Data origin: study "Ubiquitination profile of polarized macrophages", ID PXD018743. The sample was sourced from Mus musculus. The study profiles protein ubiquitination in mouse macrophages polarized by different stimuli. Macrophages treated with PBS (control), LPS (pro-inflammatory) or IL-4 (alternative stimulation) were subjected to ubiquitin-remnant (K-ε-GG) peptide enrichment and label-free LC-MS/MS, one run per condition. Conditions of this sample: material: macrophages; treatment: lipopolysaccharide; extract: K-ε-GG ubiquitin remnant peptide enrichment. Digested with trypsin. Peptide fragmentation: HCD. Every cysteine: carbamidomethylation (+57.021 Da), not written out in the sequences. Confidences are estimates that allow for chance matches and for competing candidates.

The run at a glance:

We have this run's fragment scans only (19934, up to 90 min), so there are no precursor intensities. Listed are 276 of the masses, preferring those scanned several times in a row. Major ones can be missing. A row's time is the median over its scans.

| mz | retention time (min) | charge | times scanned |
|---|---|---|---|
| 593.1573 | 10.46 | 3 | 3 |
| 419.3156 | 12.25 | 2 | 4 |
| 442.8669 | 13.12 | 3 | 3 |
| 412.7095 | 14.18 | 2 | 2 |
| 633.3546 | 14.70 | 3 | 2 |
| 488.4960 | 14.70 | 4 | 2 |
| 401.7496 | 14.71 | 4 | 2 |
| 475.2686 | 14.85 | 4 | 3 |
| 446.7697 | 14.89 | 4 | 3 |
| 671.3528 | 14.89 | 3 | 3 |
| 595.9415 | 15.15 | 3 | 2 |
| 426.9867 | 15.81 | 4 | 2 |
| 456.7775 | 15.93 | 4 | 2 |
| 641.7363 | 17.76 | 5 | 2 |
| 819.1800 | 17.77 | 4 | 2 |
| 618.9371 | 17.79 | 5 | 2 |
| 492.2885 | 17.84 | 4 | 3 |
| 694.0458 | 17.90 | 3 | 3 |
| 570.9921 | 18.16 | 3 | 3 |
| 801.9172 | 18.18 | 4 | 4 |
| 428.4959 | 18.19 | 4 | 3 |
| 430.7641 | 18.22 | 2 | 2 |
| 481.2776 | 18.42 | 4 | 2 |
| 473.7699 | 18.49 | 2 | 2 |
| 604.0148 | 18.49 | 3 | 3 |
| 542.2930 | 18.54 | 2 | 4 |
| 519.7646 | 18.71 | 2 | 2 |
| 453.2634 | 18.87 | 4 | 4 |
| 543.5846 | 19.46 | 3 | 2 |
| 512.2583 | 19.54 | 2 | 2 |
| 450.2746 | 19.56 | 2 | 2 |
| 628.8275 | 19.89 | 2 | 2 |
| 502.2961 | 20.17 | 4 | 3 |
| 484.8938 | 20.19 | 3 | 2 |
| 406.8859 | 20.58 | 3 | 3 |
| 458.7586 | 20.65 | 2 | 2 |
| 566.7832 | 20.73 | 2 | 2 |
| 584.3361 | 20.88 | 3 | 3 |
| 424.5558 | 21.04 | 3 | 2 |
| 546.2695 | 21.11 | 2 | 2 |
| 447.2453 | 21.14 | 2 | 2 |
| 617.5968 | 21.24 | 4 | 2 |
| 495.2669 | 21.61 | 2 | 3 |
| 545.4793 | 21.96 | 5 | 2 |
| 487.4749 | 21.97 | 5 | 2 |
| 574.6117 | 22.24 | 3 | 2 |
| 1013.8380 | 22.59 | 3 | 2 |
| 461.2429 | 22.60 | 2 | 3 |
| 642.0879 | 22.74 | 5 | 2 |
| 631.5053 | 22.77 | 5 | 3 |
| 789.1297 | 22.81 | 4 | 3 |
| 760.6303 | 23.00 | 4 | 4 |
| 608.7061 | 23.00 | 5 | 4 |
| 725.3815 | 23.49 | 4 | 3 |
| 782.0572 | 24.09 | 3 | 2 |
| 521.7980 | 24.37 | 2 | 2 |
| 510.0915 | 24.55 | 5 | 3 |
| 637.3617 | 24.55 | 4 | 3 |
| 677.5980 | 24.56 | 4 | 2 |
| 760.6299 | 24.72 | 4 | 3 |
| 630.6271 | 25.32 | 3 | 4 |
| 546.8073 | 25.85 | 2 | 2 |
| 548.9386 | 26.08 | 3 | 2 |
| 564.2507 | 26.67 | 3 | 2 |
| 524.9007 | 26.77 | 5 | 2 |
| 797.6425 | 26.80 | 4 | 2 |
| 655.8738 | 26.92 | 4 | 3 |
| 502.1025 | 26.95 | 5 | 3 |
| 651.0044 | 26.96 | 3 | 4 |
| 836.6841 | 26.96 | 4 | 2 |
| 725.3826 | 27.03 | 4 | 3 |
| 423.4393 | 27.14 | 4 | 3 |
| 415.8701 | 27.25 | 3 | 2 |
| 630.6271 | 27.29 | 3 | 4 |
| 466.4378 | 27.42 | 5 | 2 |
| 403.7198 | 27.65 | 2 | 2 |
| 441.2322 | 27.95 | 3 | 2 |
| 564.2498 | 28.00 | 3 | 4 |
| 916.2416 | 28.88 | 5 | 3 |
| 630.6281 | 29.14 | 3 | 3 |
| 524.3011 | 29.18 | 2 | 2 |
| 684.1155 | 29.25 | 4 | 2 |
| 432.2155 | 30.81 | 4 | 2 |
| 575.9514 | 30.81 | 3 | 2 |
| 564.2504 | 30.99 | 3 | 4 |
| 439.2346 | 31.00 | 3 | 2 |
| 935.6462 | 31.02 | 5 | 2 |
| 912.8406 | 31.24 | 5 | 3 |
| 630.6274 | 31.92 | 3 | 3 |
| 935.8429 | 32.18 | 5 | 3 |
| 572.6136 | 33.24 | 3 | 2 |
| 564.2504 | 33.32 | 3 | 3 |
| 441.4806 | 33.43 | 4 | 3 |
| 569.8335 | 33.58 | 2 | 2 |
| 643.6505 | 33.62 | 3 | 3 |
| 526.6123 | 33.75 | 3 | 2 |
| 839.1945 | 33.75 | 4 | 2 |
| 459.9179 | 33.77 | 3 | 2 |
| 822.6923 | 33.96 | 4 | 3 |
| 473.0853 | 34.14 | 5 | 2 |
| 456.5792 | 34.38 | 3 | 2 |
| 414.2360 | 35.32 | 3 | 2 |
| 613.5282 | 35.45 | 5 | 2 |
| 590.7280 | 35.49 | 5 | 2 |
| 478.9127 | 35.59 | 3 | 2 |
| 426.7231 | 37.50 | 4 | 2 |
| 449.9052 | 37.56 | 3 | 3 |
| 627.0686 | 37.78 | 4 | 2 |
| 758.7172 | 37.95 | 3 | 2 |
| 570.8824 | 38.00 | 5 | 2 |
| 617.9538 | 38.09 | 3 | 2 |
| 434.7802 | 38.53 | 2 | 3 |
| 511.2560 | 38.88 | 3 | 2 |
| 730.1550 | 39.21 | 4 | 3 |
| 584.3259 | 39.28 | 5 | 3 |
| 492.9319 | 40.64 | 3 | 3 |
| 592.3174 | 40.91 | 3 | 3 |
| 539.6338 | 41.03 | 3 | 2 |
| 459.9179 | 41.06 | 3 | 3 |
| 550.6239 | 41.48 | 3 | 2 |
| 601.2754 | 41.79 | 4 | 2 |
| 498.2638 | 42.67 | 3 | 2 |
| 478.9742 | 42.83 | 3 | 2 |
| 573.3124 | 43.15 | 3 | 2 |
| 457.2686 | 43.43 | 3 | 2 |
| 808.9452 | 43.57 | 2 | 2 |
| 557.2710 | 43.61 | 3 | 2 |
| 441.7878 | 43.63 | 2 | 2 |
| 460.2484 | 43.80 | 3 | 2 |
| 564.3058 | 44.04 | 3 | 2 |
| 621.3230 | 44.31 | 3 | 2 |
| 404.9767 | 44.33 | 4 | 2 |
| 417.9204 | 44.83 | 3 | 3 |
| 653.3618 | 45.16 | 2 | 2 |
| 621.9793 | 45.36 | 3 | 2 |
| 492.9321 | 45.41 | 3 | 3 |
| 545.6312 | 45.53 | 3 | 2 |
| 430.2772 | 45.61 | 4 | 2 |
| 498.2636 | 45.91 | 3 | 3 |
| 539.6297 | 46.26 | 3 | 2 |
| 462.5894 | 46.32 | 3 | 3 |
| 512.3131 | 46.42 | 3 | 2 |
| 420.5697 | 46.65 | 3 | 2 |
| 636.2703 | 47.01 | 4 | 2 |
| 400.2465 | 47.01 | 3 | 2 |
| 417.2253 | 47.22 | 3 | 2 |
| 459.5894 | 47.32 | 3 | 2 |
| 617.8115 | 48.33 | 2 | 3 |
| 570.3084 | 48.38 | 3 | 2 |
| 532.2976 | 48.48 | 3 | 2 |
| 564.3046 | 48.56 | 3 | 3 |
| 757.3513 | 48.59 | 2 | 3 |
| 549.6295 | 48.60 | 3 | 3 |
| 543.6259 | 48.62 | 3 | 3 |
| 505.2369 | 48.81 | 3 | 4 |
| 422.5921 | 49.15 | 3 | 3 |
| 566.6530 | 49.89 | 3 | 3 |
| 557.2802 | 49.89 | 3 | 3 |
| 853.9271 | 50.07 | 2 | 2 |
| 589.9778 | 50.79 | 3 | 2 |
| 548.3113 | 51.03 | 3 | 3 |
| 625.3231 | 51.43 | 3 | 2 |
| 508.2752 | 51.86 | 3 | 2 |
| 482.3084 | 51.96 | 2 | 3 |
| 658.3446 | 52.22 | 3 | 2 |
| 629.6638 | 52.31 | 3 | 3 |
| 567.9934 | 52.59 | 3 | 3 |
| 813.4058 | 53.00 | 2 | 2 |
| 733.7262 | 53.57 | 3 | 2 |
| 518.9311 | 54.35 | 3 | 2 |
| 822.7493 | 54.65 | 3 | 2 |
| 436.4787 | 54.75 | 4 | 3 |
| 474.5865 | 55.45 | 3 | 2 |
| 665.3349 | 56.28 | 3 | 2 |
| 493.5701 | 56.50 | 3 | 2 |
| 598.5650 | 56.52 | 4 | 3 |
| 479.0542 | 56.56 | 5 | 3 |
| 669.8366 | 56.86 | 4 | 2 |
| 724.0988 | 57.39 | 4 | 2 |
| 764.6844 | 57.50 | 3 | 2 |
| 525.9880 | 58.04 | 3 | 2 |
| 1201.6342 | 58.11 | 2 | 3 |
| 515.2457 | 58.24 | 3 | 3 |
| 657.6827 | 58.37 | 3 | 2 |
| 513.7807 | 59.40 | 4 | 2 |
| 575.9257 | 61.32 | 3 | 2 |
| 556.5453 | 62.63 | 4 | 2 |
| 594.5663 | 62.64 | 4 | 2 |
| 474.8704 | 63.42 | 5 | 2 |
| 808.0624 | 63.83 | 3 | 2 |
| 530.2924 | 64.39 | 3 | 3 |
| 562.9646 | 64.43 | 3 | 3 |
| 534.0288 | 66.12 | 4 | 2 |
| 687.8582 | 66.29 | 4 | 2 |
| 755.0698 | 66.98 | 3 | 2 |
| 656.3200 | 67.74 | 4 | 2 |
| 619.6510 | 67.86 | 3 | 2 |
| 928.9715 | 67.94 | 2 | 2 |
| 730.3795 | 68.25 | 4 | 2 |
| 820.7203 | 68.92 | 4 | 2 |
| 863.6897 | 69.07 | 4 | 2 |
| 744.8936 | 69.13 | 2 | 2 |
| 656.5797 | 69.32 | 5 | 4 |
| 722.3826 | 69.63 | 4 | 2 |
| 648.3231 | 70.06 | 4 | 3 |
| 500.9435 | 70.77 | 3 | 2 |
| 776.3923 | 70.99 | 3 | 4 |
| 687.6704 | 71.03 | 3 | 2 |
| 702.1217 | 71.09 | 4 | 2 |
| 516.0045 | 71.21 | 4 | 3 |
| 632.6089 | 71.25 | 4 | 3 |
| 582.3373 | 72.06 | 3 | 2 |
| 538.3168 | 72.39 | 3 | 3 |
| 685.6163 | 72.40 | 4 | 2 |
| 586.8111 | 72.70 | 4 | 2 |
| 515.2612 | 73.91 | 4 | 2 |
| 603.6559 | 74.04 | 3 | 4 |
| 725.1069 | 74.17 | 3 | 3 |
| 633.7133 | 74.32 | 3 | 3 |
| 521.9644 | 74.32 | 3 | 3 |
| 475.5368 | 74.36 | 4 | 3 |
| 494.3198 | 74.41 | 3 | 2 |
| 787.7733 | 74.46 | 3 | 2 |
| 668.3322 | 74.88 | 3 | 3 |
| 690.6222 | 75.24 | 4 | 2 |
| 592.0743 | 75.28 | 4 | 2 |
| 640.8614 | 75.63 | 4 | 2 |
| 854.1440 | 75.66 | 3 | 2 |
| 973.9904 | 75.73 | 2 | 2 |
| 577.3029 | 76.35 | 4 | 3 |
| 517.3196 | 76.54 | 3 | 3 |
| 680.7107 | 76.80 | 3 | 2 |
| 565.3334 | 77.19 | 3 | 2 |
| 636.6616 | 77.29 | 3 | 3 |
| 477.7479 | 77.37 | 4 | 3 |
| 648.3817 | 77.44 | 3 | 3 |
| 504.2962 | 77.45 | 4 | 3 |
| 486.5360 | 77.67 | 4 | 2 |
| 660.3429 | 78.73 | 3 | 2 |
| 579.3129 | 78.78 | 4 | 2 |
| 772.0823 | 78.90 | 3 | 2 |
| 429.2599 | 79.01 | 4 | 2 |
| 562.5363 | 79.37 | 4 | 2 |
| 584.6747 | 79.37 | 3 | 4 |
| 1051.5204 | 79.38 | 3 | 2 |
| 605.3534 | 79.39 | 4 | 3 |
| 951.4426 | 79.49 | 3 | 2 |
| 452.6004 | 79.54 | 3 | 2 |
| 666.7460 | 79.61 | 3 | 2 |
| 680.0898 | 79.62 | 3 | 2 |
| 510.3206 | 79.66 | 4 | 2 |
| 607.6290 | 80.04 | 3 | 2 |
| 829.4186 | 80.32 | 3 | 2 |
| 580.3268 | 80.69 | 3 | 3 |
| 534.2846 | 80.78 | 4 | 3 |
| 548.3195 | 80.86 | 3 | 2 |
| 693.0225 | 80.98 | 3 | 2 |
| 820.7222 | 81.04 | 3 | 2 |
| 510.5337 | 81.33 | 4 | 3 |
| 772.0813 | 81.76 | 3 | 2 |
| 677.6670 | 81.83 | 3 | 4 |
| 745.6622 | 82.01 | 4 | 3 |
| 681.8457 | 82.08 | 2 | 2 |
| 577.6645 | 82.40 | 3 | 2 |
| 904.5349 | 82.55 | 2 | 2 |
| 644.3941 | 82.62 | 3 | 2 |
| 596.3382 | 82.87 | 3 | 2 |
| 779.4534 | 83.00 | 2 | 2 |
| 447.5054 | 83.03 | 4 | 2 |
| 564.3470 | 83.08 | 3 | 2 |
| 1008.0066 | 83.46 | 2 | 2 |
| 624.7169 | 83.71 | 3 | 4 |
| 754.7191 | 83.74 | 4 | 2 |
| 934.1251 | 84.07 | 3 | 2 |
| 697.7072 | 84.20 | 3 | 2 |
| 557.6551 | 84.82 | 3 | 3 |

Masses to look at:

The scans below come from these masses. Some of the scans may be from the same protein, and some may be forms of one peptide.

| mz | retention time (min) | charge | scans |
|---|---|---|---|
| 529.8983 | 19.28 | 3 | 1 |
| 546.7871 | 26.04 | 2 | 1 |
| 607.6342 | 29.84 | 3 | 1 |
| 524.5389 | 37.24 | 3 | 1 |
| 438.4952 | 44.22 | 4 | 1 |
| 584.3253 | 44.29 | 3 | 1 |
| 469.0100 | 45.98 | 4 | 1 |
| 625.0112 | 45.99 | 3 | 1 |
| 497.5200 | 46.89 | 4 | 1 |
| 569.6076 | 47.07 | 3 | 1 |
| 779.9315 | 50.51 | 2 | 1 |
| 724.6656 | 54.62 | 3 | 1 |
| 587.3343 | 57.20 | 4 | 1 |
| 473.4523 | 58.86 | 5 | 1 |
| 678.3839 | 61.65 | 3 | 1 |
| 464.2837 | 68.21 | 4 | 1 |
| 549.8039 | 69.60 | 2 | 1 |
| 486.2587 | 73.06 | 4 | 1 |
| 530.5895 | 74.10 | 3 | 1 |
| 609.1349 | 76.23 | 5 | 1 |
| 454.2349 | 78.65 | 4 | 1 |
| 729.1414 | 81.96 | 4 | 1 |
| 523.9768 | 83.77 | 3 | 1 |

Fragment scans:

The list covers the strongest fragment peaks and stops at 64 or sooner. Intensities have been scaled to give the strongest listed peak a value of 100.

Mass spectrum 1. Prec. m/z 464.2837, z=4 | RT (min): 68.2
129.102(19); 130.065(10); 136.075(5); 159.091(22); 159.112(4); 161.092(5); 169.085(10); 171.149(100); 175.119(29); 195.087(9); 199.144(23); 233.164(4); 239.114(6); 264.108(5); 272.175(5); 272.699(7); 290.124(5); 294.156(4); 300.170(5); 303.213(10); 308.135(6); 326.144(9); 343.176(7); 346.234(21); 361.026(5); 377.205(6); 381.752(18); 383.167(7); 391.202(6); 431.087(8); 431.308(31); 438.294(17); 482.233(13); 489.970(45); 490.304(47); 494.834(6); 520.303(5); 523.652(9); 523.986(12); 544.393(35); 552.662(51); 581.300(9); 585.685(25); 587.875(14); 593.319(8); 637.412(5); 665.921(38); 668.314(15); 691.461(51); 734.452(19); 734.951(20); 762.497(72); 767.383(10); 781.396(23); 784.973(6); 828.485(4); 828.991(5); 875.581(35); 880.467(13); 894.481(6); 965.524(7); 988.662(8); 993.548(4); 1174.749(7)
Ions assigned:
mz,ion
175.119,y1
303.213,y2
431.308,y3
544.393,y4
272.699,y4²⁺
691.461,y5
346.234,y5²⁺
762.497,y6
381.752,y6²⁺
875.581,y7
438.294,y7²⁺
988.662,y8
494.834,y8²⁺
1174.749,y9
587.875,y9²⁺
637.412,y10²⁺
665.921,y11²⁺
734.452,y12²⁺
489.970,y12³⁺
784.973,y13²⁺
523.652,y13³⁺
828.485,y14²⁺
552.662,y14³⁺
585.685,y15³⁺
199.144,b2
581.300,b6
171.149,a2
195.087,internal HG
239.114,internal TH
272.175,internal WL-CO
294.156,internal HGV
300.170,internal WL
308.135,internal STH-H2O
326.144,internal STH
343.176,internal GVW
383.167,internal STHG
159.091,imm. W
490.304,y12³⁺ 13C
523.986,y13³⁺ 13C
734.951,y12²⁺ 13C
828.991,y14²⁺ 13C
Possible sequences:
  VVSTHGVWLLAFLKKR 0.99

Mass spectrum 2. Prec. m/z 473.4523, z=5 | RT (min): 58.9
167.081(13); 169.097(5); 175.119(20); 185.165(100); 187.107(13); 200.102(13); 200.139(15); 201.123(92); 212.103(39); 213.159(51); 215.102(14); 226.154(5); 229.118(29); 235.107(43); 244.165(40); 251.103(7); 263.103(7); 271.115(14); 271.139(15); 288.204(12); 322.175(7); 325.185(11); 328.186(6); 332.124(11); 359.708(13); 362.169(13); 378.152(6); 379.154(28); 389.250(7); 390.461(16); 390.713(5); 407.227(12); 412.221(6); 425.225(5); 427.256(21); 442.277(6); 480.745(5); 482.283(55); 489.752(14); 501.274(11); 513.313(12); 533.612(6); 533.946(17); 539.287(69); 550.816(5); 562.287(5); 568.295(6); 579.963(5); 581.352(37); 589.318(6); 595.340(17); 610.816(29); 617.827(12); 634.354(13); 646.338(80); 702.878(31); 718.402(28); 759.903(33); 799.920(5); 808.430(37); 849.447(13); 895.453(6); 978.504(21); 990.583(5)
Ions assigned:
mz,ion
175.119,y1
288.204,y2
482.283,y4
581.352,y5
718.402,y6
359.708,y6²⁺
849.447,y7
425.225,y7²⁺
978.504,y8
489.752,y8²⁺
610.816,y9²⁺
646.338,y10²⁺
702.878,y11²⁺
759.903,y12²⁺
808.430,y13²⁺
539.287,y13³⁺
568.295,y14³⁺
895.453,y15²⁺
213.159,b2
427.256,b4
480.745,y8-H2O²⁺
799.920,y13-NH3²⁺
185.165,a2
187.107,internal VD-CO
212.103,internal PN
215.102,internal VD
235.107,internal FS
263.103,internal DF
325.185,internal PNI
328.186,internal IVD
362.169,internal VDF
412.221,internal SPNI
Possible sequences:
  VIVDFSSPNIAK[+114.0429]EMHVGHLR 0.99

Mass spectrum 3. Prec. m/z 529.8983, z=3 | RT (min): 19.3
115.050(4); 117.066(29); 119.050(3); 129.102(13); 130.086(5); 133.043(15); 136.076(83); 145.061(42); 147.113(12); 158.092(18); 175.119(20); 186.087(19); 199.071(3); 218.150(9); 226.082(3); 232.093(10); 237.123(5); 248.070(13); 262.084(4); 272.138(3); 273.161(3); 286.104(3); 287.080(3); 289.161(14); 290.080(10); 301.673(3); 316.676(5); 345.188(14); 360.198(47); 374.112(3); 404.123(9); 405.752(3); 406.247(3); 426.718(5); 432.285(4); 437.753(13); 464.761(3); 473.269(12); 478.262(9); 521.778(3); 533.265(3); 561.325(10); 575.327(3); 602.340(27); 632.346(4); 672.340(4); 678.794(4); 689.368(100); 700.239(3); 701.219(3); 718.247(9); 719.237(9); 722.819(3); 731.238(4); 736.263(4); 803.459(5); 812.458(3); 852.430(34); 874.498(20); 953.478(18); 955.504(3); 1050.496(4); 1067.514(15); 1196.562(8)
Ions assigned:
mz,ion
175.119,y1
289.161,y2
360.198,y3
602.340,y4
301.673,y4²⁺
689.368,y5
345.188,y5²⁺
852.430,y6
426.718,y6²⁺
953.478,y7
1067.514,y8
1196.562,y9
678.794,y10²⁺
145.061,b2
232.093,b3
158.092,y1-NH3
272.138,y2-NH3
672.340,y5-NH3
1050.496,y8-NH3
374.112,b4-H2O
718.247,b7-H2O
117.066,a2
186.087,internal AN
248.070,internal SC
262.084,internal CE-CO
290.080,internal CE
404.123,internal CEN
133.043,imm. C(cam)
136.076,imm. Y
Possible sequences:
  SGSCENTYSK[+114.0429]ANR 0.99

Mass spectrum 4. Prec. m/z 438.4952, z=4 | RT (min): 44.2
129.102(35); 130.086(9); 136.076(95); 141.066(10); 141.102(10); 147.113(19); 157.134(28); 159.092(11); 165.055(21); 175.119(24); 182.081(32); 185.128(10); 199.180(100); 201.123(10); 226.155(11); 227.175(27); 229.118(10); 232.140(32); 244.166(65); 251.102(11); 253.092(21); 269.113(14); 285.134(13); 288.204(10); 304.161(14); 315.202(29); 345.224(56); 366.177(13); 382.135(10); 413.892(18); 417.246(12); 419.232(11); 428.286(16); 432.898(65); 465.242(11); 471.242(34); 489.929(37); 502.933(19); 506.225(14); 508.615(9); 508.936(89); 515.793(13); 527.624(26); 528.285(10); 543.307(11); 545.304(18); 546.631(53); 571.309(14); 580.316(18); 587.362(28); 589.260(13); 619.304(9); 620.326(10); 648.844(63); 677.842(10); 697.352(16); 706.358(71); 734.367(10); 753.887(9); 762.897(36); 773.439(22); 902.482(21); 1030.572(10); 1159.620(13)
Ions assigned:
mz,ion
175.119,y1
232.140,y2
345.224,y3
587.362,y4
773.439,y5
902.482,y6
1030.572,y7
515.793,y7²⁺
1159.620,y8
580.316,y8²⁺
648.844,y9²⁺
432.898,y9³⁺
706.358,y10²⁺
471.242,y10³⁺
762.897,y11²⁺
508.936,y11³⁺
546.631,y12³⁺
227.175,b2
571.309,y8-H2O²⁺
697.352,y10-H2O²⁺
753.887,y11-H2O²⁺
199.180,a2
201.123,internal LD-CO
229.118,internal LD
253.092,internal DH
366.177,internal LDH
382.135,internal DHE
159.092,imm. W
Possible sequences:
  IILDHEKEWK[+114.0429]LGR 0.99

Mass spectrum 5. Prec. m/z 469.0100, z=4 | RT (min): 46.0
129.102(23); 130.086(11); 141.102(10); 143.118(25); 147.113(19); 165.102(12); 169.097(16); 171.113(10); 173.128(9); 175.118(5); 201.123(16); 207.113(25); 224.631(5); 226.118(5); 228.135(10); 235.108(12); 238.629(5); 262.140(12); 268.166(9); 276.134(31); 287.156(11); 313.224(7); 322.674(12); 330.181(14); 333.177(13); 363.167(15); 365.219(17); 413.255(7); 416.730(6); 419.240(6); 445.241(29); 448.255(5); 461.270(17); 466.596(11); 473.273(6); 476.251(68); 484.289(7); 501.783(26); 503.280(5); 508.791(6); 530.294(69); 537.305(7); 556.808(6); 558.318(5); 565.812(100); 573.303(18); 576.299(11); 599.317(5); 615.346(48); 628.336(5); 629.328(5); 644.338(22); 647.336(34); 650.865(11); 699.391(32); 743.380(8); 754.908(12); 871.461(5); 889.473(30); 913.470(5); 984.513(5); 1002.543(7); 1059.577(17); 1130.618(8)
Ions assigned:
mz,ion
147.113,y1
262.140,y2
333.177,y3
461.270,y4
576.299,y5
647.336,y6
889.473,y7
445.241,y7²⁺
501.783,y8²⁺
1059.577,y9
530.294,y9²⁺
1130.618,y10
565.812,y10²⁺
615.346,y11²⁺
650.865,y12²⁺
699.391,y13²⁺
466.596,y13³⁺
201.123,b2
476.251,b4
573.303,b5
644.338,b6
871.461,b9
129.102,y1-H2O
130.086,y1-NH3
629.328,y6-H2O
556.808,y10-H2O²⁺
754.908,y14-NH3²⁺
330.181,b3-H2O
173.128,a2
448.255,a4
141.102,internal PA-CO
143.118,internal AV-CO
169.097,internal PA
171.113,internal AV
207.113,internal SF-CO
226.118,internal QP
228.135,internal VAG
235.108,internal SF
268.166,internal PAV
276.134,internal FQ
363.167,internal SFQ
484.289,internal AGIK[+114.0429]
Possible sequences:
  ISFQPAVAGIK[+114.0429]ADKADK 0.99

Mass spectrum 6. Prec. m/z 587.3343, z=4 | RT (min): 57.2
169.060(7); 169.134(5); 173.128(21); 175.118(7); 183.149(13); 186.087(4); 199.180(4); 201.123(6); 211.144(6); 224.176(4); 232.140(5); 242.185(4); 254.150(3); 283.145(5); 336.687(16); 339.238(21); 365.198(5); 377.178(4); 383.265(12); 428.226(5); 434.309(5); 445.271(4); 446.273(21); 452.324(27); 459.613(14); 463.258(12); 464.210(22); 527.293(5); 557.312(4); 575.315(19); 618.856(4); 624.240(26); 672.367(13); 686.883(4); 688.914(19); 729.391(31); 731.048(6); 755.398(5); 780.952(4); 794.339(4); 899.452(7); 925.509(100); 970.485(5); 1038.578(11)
Ions assigned:
mz,ion
175.118,y1
232.140,y2
446.273,y4
575.315,y5
672.367,y6
336.687,y6²⁺
729.391,y7
365.198,y7²⁺
925.509,y9
463.258,y9²⁺
688.914,y13²⁺
459.613,y13³⁺
186.087,b2
428.226,b3
527.293,b4
755.398,b6
899.452,b8
970.485,b9
169.060,b2-NH3
183.149,internal PI-CO
211.144,internal PI
242.185,internal IK
254.150,internal PVG
339.238,internal PIK
452.324,internal PIKI
Possible sequences:
  GQK[+114.0429]VLDSGAPIKIPVGPETLGR 0.99

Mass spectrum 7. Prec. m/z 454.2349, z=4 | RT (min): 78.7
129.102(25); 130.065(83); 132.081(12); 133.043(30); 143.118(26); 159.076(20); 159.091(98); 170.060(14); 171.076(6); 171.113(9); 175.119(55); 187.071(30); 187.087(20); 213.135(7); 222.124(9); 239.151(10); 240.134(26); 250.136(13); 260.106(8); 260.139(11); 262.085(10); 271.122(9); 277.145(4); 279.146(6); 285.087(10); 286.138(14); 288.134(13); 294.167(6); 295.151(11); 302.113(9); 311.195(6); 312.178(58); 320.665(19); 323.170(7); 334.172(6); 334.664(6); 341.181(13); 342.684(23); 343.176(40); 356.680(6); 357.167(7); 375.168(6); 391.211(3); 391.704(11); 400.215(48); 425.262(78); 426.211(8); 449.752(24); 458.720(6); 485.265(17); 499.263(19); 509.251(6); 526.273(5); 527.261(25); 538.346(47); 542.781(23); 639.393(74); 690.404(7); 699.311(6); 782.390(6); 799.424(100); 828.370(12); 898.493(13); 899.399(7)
Ions assigned:
mz,ion
175.119,y1
312.178,y2
425.262,y3
213.135,y3²⁺
538.346,y4
639.393,y5
799.424,y6
400.215,y6²⁺
898.493,y7
449.752,y7²⁺
485.265,y8²⁺
542.781,y9²⁺
458.720,b7²⁺
294.167,y2-H2O
295.151,y2-NH3
311.195,y5-H2O²⁺
782.390,y6-NH3
391.211,y6-H2O²⁺
391.704,y6-NH3²⁺
239.151,b2-H2O
240.134,b2-NH3
341.181,b3-NH3
526.273,b4-H2O
527.261,b4-NH3
356.680,b5-H2O²⁺
828.370,b6-NH3
899.399,b7-NH3
143.118,internal AV-CO
159.076,internal DA-CO
171.113,internal AV
187.071,internal DA
260.106,internal VC
260.139,internal TW-CO
262.085,internal CT
286.138,internal DAV
288.134,internal TW
302.113,internal WD
375.168,internal CTL
133.043,imm. C(cam)
159.091,imm. W
Possible sequences:
  QKTWWDAVCTLIHR 0.99

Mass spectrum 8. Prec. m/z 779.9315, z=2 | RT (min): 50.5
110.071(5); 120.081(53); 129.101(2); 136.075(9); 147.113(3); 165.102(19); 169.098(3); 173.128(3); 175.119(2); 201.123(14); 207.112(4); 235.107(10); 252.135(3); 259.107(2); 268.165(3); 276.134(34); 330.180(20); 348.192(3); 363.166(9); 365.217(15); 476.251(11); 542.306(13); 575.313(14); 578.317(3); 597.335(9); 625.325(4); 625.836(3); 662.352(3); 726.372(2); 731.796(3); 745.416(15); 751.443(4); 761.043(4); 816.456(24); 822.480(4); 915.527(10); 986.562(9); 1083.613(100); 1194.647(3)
Compared with scan 5, the neutral mass is about 314.16 Da lighter. Shared peaks include scan 5's b2, b4 and y1. Moved by the same mass, divided by the ion's charge: scan 5's y7 to 575.313 (y4 here), y9 to 745.416 (y6 here), y10 to 816.456 (y7 here), y13²⁺ to 542.306 (y10²⁺ here).
Ions assigned:
mz,ion
147.113,y1
575.313,y4
745.416,y6
816.456,y7
915.527,y8
986.562,y9
1083.613,y10
542.306,y10²⁺
201.123,b2
348.192,b3
476.251,b4
129.101,y1-H2O
1194.647,y11-NH3
597.335,y11-H2O²⁺
330.180,b3-H2O
726.372,b7-NH3
173.128,a2
169.098,internal PA
207.112,internal SF-CO
235.107,internal SF
268.165,internal PAV
276.134,internal FQ
363.166,internal SFQ
120.081,imm. F
Possible sequences:
  ISFQPAVAGIK[+114.0429]ADK 0.99

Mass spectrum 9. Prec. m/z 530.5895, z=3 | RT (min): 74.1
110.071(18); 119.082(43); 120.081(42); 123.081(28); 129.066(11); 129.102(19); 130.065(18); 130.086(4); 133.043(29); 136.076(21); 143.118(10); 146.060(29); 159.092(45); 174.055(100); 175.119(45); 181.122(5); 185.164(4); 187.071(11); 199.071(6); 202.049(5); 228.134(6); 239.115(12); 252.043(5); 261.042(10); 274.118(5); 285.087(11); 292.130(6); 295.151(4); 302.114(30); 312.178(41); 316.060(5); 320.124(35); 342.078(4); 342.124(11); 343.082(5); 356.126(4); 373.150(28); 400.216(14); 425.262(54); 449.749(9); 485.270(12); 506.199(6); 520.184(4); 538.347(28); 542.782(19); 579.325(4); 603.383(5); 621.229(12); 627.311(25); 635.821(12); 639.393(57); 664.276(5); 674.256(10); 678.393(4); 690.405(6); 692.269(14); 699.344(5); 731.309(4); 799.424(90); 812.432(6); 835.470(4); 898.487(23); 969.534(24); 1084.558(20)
Relative to scan 7, this peptide measures about 224.16 Da lighter. Shared peaks include scan 7's y4, y5, y6, y6²⁺, y7, y7²⁺, y8²⁺ and y9²⁺.
Ions assigned:
mz,ion
175.119,y1
312.178,y2
425.262,y3
538.347,y4
639.393,y5
799.424,y6
400.216,y6²⁺
898.487,y7
449.749,y7²⁺
969.534,y8
485.270,y8²⁺
1084.558,y9
542.782,y9²⁺
635.821,y10²⁺
320.124,b2
506.199,b3
621.229,b4
692.269,b5
295.151,y2-NH3
627.311,y10-NH3²⁺
302.114,b2-H2O
674.256,b5-H2O
292.130,a2
664.276,a5
187.071,internal DA
373.150,internal WDA
520.184,internal W[+31.9898]WD
110.071,imm. H
133.043,imm. C(cam)
159.092,imm. W
Possible sequences:
  TW[+31.9898]WDAVCTLIHR 0.90

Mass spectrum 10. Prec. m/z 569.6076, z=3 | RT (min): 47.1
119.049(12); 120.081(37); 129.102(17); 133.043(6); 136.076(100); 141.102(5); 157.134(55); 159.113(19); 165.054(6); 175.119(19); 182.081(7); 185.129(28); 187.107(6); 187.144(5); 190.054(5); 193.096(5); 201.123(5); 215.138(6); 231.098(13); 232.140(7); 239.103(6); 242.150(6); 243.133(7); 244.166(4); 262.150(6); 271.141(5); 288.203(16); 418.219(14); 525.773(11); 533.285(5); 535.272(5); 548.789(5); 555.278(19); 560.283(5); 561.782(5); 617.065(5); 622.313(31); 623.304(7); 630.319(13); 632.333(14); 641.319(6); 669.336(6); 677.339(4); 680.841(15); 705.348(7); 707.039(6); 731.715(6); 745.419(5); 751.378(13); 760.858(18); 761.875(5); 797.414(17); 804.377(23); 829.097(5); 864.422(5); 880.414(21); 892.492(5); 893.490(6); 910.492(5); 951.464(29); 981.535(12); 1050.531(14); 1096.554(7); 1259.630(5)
Ions assigned:
mz,ion
175.119,y1
232.140,y2
418.219,y3
555.278,y4
797.414,y5
910.492,y6
981.535,y7
1096.554,y8
548.789,y8²⁺
1259.630,y9
630.319,y9²⁺
680.841,y10²⁺
760.858,y11²⁺
804.377,y12²⁺
187.107,b2
159.113,a2
623.304,internal K[+114.0429]HWG
133.043,imm. C(cam)
136.076,imm. Y
Possible sequences:
  VSCTYDALK[+114.0429]HWGR 0.99

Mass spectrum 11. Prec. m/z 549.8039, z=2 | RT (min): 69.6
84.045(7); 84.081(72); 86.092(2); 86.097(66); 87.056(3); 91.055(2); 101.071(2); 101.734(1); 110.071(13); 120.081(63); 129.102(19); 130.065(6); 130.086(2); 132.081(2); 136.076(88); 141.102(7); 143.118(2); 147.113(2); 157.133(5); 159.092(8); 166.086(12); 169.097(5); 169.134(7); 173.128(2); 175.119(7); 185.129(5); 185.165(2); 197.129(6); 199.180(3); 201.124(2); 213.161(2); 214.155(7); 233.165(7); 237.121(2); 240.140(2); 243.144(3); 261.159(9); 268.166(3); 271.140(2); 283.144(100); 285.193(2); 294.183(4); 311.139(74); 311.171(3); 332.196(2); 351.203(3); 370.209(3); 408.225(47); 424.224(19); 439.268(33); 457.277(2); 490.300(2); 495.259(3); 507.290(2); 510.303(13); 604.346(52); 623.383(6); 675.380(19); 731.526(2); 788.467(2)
Ions assigned:
mz,ion
166.086,y1
408.225,y2
507.290,y3
604.346,y4
675.380,y5
788.467,y6
311.139,b2
424.224,b3
495.259,b4
283.144,a2
141.102,internal AP-CO
157.133,internal IA-CO
169.097,internal AP
169.134,internal PV-CO
185.129,internal IA
197.129,internal PV
233.165,internal FI-CO
261.159,internal FI
268.166,internal APV
332.196,internal FIA
439.268,internal PVK[+114.0429]
510.303,internal APVK[+114.0429]
86.097,imm. L/I
120.081,imm. F
136.076,imm. Y
Possible sequences:
  YFIAPVK[+114.0429]F 0.99

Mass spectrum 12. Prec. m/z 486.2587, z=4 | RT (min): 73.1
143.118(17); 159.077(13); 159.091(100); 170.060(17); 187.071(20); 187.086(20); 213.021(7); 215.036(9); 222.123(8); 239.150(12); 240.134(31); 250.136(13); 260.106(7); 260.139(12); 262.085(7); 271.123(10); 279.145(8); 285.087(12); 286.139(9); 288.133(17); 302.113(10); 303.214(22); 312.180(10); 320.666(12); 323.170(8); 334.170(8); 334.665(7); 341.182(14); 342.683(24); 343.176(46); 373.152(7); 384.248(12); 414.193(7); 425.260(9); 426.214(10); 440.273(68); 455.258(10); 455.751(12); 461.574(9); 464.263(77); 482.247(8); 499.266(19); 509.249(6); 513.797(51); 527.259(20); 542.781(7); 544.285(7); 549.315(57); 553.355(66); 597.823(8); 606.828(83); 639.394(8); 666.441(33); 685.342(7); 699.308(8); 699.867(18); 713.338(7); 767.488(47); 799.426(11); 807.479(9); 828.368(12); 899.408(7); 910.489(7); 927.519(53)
Compared with scan 7, this peptide measures about 128.10 Da heavier. Shifted by that mass: scan 7's y1 to 303.214 (y2 here), y2 to 440.273 (y3 here), y3 to 553.355 (y4 here), y4 to 666.441 (y5 here), y5 to 767.488 (y6 here).
Ions assigned:
mz,ion
303.214,y2
440.273,y3
553.355,y4
666.441,y5
767.488,y6
384.248,y6²⁺
927.519,y7
464.263,y7²⁺
513.797,y8²⁺
549.315,y9²⁺
606.828,y10²⁺
699.867,y11²⁺
544.285,b4
910.489,y7-NH3
455.258,y7-H2O²⁺
455.751,y7-NH3²⁺
597.823,y10-H2O²⁺
239.150,b2-H2O
240.134,b2-NH3
341.182,b3-NH3
527.259,b4-NH3
713.338,b5-NH3
828.368,b6-NH3
414.193,b6-H2O²⁺
899.408,b7-NH3
159.077,internal DA-CO
187.071,internal DA
260.106,internal VC
260.139,internal TW-CO
262.085,internal CT
286.139,internal DAV
288.133,internal TW
302.113,internal WD
373.152,internal WDA
159.091,imm. W
Possible sequences:
  QKTWWDAVCTLIHRK 0.99

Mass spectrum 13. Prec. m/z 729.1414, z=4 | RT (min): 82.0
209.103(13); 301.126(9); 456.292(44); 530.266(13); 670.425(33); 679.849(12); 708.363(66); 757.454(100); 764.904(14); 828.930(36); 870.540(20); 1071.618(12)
Ions assigned:
mz,ion
456.292,y4
670.425,y6
757.454,y7
870.540,y8
1071.618,y10
209.103,b2
530.266,b10²⁺
679.849,b12²⁺
708.363,b13²⁺
764.904,b14²⁺
828.930,b15²⁺
301.126,internal WN
Possible sequences:
  AHNGSLQHLTWLGLQWNSLSTLPAIR 0.90

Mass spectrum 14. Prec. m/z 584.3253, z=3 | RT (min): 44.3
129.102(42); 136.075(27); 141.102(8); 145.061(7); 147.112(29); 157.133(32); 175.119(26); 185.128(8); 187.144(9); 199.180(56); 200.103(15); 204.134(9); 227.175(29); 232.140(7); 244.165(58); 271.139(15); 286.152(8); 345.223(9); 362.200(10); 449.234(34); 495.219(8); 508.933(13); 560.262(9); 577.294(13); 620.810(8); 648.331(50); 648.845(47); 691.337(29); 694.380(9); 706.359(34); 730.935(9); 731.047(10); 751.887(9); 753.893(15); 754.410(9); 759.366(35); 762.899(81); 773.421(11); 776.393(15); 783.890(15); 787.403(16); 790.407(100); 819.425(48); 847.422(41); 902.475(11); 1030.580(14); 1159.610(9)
Same neutral mass as scan 4, in a different charge state and at about the same time. Shared peaks include scan 4's y3, y6, y7, y8, y9²⁺, y10²⁺, y11²⁺ and y11³⁺.
Ions assigned:
mz,ion
175.119,y1
232.140,y2
345.223,y3
902.475,y6
1030.580,y7
1159.610,y8
648.845,y9²⁺
706.359,y10²⁺
762.899,y11²⁺
508.933,y11³⁺
227.175,b2
753.893,y11-H2O²⁺
199.180,a2
495.219,internal LDHE
Possible sequences:
  IILDHEKEWK[+114.0429]LGR 0.90
  IILDHEK[+114.0429]EWKLGR 0.05
Same sequence; the site is what is uncertain.

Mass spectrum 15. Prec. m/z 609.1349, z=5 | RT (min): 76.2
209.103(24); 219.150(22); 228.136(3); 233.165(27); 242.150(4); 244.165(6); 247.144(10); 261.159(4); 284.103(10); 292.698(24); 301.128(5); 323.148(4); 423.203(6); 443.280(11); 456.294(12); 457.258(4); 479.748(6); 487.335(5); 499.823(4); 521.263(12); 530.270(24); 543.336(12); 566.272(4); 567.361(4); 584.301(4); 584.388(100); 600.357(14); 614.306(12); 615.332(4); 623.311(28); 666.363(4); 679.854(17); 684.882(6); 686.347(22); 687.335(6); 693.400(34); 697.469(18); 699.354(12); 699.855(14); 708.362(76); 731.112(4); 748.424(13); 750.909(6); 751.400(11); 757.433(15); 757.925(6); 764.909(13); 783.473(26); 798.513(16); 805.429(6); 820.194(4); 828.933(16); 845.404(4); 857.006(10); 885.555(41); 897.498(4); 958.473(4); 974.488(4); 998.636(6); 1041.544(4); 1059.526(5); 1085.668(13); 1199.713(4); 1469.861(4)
Against scan 13, this peptide measures about 128.10 Da heavier. Shared peaks include scan 13's b2, b10²⁺, b12²⁺, b13²⁺, b14²⁺ and b15²⁺. Shifted by that mass: scan 13's y4 to 584.388 (y5 here), y6 to 798.513 (y7 here), y7 to 885.555 (y8 here), y8 to 998.636 (y9 here), y10 to 1199.713 (y11 here).
Ions assigned:
mz,ion
487.335,y4
584.388,y5
292.698,y5²⁺
697.469,y6
233.165,y6³⁺
798.513,y7
885.555,y8
443.280,y8²⁺
998.636,y9
499.823,y9²⁺
1085.668,y10
543.336,y10²⁺
1199.713,y11
600.357,y11²⁺
693.400,y12²⁺
757.433,y13²⁺
209.103,b2
323.148,b3
845.404,b8
423.203,b8²⁺
958.473,b9
479.748,b9²⁺
1059.526,b10
530.270,b10²⁺
623.311,b11²⁺
679.854,b12²⁺
708.362,b13²⁺
764.909,b14²⁺
828.933,b15²⁺
567.361,y5-NH3
684.882,y12-NH3²⁺
748.424,y13-H2O²⁺
521.263,b10-H2O²⁺
614.306,b11-H2O²⁺
699.354,b13-H2O²⁺
699.855,b13-NH3²⁺
242.150,internal LQ
301.128,internal WN
Possible sequences:
  AHNGSLQHLTWLGLQWNSLSTLPAIRK 0.99

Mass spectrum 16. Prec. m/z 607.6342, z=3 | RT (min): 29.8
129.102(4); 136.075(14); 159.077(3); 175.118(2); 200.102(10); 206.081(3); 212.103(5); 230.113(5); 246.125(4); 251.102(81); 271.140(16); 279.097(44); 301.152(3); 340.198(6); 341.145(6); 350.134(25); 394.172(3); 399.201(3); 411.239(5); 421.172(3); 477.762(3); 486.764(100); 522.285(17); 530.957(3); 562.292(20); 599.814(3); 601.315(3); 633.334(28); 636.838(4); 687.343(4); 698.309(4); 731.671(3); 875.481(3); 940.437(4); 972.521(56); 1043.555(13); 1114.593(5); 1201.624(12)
Ions assigned:
mz,ion
175.118,y1
562.292,y6
633.334,y7
875.481,y8
972.521,y9
486.764,y9²⁺
1043.555,y10
522.285,y10²⁺
1114.593,y11
1201.624,y12
601.315,y12²⁺
636.838,y13²⁺
279.097,b2
350.134,b3
421.172,b4
477.762,y9-H2O²⁺
251.102,a2
159.077,internal AS
200.102,internal AQ
212.103,internal ASA-H2O
230.113,internal ASA
271.140,internal AAQ
301.152,internal ASAA
340.198,internal PK[+114.0429]
136.075,imm. Y
Possible sequences:
  DYAAQASAAPK[+114.0429]AGTATGR 0.99

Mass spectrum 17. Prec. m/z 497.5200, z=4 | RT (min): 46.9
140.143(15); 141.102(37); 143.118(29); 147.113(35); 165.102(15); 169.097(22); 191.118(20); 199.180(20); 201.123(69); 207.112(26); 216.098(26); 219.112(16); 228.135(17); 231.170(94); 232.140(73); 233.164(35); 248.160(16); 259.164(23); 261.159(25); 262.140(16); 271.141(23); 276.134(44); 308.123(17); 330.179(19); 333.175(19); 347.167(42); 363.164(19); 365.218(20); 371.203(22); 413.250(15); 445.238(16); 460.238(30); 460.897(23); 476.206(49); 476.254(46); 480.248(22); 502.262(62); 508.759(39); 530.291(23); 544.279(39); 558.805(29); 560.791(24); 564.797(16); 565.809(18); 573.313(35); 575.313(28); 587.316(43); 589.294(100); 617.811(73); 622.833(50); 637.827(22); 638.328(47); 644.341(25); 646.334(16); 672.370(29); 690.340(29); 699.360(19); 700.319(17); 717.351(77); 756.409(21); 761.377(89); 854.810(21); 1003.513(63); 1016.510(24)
Compared with scan 5, this peptide measures about 114.04 Da heavier. Shared peaks include that scan's b2, b4, b5, b6, y1, y2 and y3. Shifted by that mass, divided by the ion's charge: that scan's y4 to 575.313, y5 to 690.340, y6 to 761.377, y7 to 1003.513, y7²⁺ to 502.262.
Ions assigned:
mz,ion
147.113,y1
262.140,y2
333.175,y3
575.313,y4
690.340,y5
761.377,y6
1003.513,y7
502.262,y7²⁺
558.805,y8²⁺
587.316,y9²⁺
622.833,y10²⁺
672.370,y11²⁺
756.409,y13²⁺
201.123,b2
476.254,b4
573.313,b5
644.341,b6
330.179,b3-H2O
228.135,internal VAG
363.164,internal SFQ
413.250,internal GIK[+114.0429]
Possible sequences:
  ISFQPAVAGIK[+114.0429]ADK[+114.0429]ADK 0.90

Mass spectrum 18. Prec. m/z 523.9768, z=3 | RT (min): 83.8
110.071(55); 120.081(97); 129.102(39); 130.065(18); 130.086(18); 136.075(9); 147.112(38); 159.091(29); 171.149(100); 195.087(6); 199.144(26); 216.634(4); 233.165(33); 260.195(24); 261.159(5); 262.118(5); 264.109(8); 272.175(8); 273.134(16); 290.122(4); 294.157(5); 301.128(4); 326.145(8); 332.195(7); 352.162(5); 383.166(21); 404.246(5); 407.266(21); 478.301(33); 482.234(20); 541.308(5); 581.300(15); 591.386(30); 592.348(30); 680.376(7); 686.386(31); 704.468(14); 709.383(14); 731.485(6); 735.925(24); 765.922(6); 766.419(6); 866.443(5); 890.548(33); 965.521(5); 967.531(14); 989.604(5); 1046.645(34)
Relative to scan 1, this peptide measures about 284.20 Da lighter. The peaks in common include that scan's b2 and b6. Moved by the same mass: scan 1's y3 to 147.112 (y1 here), y4 to 260.195 (y2 here), y5 to 407.266 (y3 here), y6 to 478.301 (y4 here), y7 to 591.386 (y5 here).
Ions assigned:
mz,ion
147.112,y1
260.195,y2
407.266,y3
478.301,y4
591.386,y5
704.468,y6
890.548,y7
989.604,y8
1046.645,y9
592.348,y10²⁺
686.386,y12²⁺
735.925,y13²⁺
199.144,b2
581.300,b6
680.376,b7
866.443,b8
129.102,y1-H2O
130.086,y1-NH3
171.149,a2
195.087,internal HG
233.165,internal FL-CO
261.159,internal FL
294.157,internal HGV
326.145,internal STH
332.195,internal LAF
383.166,internal STHG
110.071,imm. H
120.081,imm. F
159.091,imm. W
Possible sequences:
  VVSTHGVWLLAFLK 0.99

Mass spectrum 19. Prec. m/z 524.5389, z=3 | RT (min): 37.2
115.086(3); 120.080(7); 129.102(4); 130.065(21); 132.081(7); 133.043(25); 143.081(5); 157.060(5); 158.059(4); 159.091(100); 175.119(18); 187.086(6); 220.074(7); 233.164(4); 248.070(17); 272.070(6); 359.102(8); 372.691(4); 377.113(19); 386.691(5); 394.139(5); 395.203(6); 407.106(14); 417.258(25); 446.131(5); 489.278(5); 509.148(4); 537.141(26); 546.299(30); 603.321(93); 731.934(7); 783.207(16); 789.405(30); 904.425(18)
Ions assigned:
mz,ion
175.119,y1
417.258,y2
546.299,y3
603.321,y4
789.405,y5
395.203,y5²⁺
904.425,y6
248.070,b2
377.113,b3
537.141,b4
783.207,b6
386.691,y5-NH3²⁺
359.102,b3-H2O
133.043,a1
220.074,a2
509.148,a4
407.106,internal CMD
159.091,imm. W
Possible sequences:
  CSECMDWGEK[+114.0429]R 0.99

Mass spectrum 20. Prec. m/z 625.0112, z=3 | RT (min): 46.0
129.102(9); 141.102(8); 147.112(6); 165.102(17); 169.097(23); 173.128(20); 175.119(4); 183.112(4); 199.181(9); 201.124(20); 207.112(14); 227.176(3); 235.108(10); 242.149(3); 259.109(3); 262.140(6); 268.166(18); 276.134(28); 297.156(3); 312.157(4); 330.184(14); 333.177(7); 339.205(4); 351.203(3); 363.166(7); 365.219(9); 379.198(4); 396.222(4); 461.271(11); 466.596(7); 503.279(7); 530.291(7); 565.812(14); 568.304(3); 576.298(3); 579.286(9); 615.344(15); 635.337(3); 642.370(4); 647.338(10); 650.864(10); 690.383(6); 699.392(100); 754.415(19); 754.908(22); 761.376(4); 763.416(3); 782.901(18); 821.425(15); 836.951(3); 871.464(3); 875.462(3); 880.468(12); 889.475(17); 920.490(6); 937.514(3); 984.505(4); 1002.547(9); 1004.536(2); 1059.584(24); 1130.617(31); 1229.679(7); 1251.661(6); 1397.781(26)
The same neutral mass as scan 5, at another charge and at about the same time. The peaks in common include scan 5's y7, y9, y9²⁺, y10, y10²⁺, y11²⁺, y12²⁺ and y13²⁺.
Ions assigned:
mz,ion
147.112,y1
262.140,y2
333.177,y3
461.271,y4
576.298,y5
647.338,y6
889.475,y7
1002.547,y8
1059.584,y9
530.291,y9²⁺
1130.617,y10
565.812,y10²⁺
1229.679,y11
615.344,y11²⁺
650.864,y12²⁺
1397.781,y13
699.392,y13²⁺
763.416,y14²⁺
836.951,y15²⁺
880.468,y16²⁺
201.124,b2
871.464,b9
129.102,y1-H2O
690.383,y13-H2O²⁺
754.415,y14-H2O²⁺
754.908,y14-NH3²⁺
183.112,b2-H2O
330.184,b3-H2O
173.128,a2
141.102,internal PA-CO
169.097,internal PA
207.112,internal SF-CO
235.108,internal SF
242.149,internal AVA
268.166,internal PAV
276.134,internal FQ
297.156,internal QPA
339.205,internal PAVA
363.166,internal SFQ
396.222,internal QPAV
Possible sequences:
  ISFQPAVAGIK[+114.0429]ADKADK 0.99

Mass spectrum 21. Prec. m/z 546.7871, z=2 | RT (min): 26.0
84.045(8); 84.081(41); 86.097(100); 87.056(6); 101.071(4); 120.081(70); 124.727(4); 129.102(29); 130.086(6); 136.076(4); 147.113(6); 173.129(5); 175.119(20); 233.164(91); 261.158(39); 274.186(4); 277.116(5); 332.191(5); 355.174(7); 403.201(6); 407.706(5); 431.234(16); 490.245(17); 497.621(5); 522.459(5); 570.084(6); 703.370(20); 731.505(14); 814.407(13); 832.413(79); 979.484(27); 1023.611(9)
Ions assigned:
mz,ion
147.113,y1
332.191,y3
703.370,y5
979.484,y7
490.245,y7²⁺
261.158,b2
832.413,b6
129.102,y1-H2O
130.086,y1-NH3
814.407,b6-H2O
407.706,b6-H2O²⁺
233.164,a2
277.116,internal FE
84.045,imm. E-H2O
84.081,imm. K-NH3
86.097,imm. L/I
87.056,imm. N
120.081,imm. F
Possible sequences:
  LFEEK[+114.0429]ANK 0.99

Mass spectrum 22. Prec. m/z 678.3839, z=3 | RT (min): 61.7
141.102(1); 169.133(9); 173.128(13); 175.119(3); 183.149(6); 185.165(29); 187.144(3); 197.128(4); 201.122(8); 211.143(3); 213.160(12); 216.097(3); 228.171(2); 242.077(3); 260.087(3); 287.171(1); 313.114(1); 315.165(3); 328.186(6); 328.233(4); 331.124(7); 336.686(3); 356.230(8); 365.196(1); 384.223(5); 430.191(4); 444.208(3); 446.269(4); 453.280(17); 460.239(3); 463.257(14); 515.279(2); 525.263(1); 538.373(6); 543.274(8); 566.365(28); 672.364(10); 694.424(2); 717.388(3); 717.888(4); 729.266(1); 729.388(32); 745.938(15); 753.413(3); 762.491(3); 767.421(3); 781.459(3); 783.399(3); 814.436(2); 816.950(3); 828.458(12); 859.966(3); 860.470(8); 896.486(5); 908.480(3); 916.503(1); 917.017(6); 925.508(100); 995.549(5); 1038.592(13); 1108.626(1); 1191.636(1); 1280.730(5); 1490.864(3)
Relative to scan 6, the neutral mass is about 313.18 Da lighter. Shared peaks include scan 6's y1, y4, y6, y6²⁺, y7, y7²⁺, y9 and y9²⁺.
Ions assigned:
mz,ion
175.119,y1
446.269,y4
672.364,y6
336.686,y6²⁺
729.388,y7
365.196,y7²⁺
828.458,y8
925.508,y9
463.257,y9²⁺
1038.592,y10
1280.730,y11
1490.864,y13
745.938,y13²⁺
781.459,y14²⁺
213.160,b2
328.186,b3
543.274,b6
753.413,b8
995.549,b9
1108.626,b10
908.480,y9-NH3
525.263,b6-H2O
185.165,a2
515.279,a6
169.133,internal PV-CO
183.149,internal PI-CO
197.128,internal PV
211.143,internal PI
216.097,internal SGA
242.077,internal DSG-H2O
260.087,internal DSG
328.233,internal IK[+114.0429]-CO
331.124,internal DSGA
356.230,internal IK[+114.0429]
453.280,internal PIK[+114.0429]
566.365,internal PIK[+114.0429]I
762.491,internal PIK[+114.0429]IPV
Possible sequences:
  VLDSGAPIK[+114.0429]IPVGPETLGR 0.99

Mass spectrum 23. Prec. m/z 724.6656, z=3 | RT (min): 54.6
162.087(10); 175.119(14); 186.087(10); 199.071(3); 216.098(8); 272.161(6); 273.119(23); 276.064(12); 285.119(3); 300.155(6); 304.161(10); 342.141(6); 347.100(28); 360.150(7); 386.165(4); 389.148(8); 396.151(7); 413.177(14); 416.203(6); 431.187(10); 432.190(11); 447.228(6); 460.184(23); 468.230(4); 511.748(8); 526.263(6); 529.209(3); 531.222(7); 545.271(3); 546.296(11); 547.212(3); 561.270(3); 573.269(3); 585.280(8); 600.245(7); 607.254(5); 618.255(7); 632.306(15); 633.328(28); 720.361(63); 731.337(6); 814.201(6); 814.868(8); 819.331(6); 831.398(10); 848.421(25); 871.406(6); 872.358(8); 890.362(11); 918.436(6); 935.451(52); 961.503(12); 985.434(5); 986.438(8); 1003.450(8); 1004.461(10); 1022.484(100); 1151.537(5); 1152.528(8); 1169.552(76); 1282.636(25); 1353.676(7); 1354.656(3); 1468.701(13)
Ions assigned:
mz,ion
175.119,y1
304.161,y2
546.296,y3
633.328,y4
720.361,y5
848.421,y6
935.451,y7
468.230,y7²⁺
1022.484,y8
511.748,y8²⁺
1169.552,y9
585.280,y9²⁺
1282.636,y10
1353.676,y11
1468.701,y12
814.868,y13²⁺
871.406,y14²⁺
273.119,b3
360.150,b4
431.187,b5
819.331,b8
890.362,b9
1003.450,b10
831.398,y6-NH3
416.203,y6-NH3²⁺
1151.537,y9-H2O
1152.528,y9-NH3
342.141,b4-H2O
413.177,b5-H2O
526.263,b6-H2O
872.358,b9-H2O
985.434,b10-H2O
186.087,internal GQ
216.098,internal QS
272.161,internal SAL
276.064,internal CD
300.155,internal DAL
347.100,internal CDA
389.148,internal LCD
432.190,internal SALC
460.184,internal ALCD
Possible sequences:
  SGQSALCDALFSSQSSK[+114.0429]ER 0.90

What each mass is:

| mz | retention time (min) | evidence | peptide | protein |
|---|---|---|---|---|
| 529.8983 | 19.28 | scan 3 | SGSCENTYSK[+114.0429]ANR | Lamc1 |
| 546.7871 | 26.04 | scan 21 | LFEEK[+114.0429]ANK | Rars1 |
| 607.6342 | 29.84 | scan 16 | DYAAQASAAPK[+114.0429]AGTATGR | Atp5f1b |
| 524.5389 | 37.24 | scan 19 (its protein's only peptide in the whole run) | CSECMDWGEK[+114.0429]R | Tmem50a (rests on one peptide) |
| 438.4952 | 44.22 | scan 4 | IILDHEKEWK[+114.0429]LGR | Rars1 |
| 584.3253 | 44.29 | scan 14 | IILDHEKEWK[+114.0429]LGR (site uncertain) | Rars1 |
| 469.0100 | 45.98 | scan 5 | ISFQPAVAGIK[+114.0429]ADKADK | Itm2c |
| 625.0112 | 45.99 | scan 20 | ISFQPAVAGIK[+114.0429]ADKADK | Itm2c |
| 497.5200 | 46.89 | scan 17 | ISFQPAVAGIK[+114.0429]ADK[+114.0429]ADK | Itm2c |
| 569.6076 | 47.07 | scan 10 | VSCTYDALK[+114.0429]HWGR | Trem2 (or a close relative) |
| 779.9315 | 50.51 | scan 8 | ISFQPAVAGIK[+114.0429]ADK | Itm2c |
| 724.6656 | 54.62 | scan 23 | SGQSALCDALFSSQSSK[+114.0429]ER | Ranbp2 |
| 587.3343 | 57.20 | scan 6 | GQK[+114.0429]VLDSGAPIKIPVGPETLGR | Atp5f1b |
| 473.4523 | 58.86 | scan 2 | VIVDFSSPNIAK[+114.0429]EMHVGHLR | Rars1 |
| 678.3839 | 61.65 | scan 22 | VLDSGAPIK[+114.0429]IPVGPETLGR | Atp5f1b |
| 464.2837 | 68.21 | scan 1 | VVSTHGVWLLAFLKKR | Trem2 (or a close relative) |
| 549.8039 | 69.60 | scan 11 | YFIAPVK[+114.0429]F | Lamc1 |
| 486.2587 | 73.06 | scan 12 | QKTWWDAVCTLIHRK | Ranbp2 |
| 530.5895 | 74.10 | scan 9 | TW[+31.9898]WDAVCTLIHR | Ranbp2 |
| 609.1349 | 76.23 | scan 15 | AHNGSLQHLTWLGLQWNSLSTLPAIRK | Ranbp2 |
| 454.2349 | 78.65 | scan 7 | QKTWWDAVCTLIHR | Ranbp2 |
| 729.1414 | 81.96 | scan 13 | AHNGSLQHLTWLGLQWNSLSTLPAIR | Ranbp2 |
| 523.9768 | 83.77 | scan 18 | VVSTHGVWLLAFLK | Trem2 (or a close relative) |

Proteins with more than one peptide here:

- Scans 1, 10 and 18: 3 peptides of Isoform 2 of Triggering receptor expressed on myeloid cells 2 (Trem2, Q99NH8-2). These scans cover residues 34-46 and 63-78 of its 249 residues. Each could also come from a close relative.
- Scans 2, 4, 14 and 21: 3 peptides of Arginine--tRNA ligase, cytoplasmic (Rars1, Q9D0I9). These scans cover residues 194-213, 396-403 and 564-576 of its 660 residues.
- Scans 3 and 11: 2 peptides of Laminin subunit gamma-1 (Lamc1, P02468). These scans cover residues 177-189 and 556-563 of its 1607 residues.
- Scans 5, 8, 17 and 20: 2 peptides of Integral membrane protein 2C (Itm2c, Q91VK4). These scans cover residues 4-20 of its 269 residues.
- Scans 6, 16 and 22: 3 peptides of ATP synthase F(1) complex catalytic subunit beta, mitochondrial (Atp5f1b, P56480). These scans cover residues 45-62 and 122-143 of its 529 residues.
- Scans 7, 9, 12, 13, 15 and 23: 6 peptides of E3 SUMO-protein ligase RanBP2 (Ranbp2, Q9ERU9). These scans cover residues 380-398, 429-455 and 528-542 of its 3053 residues.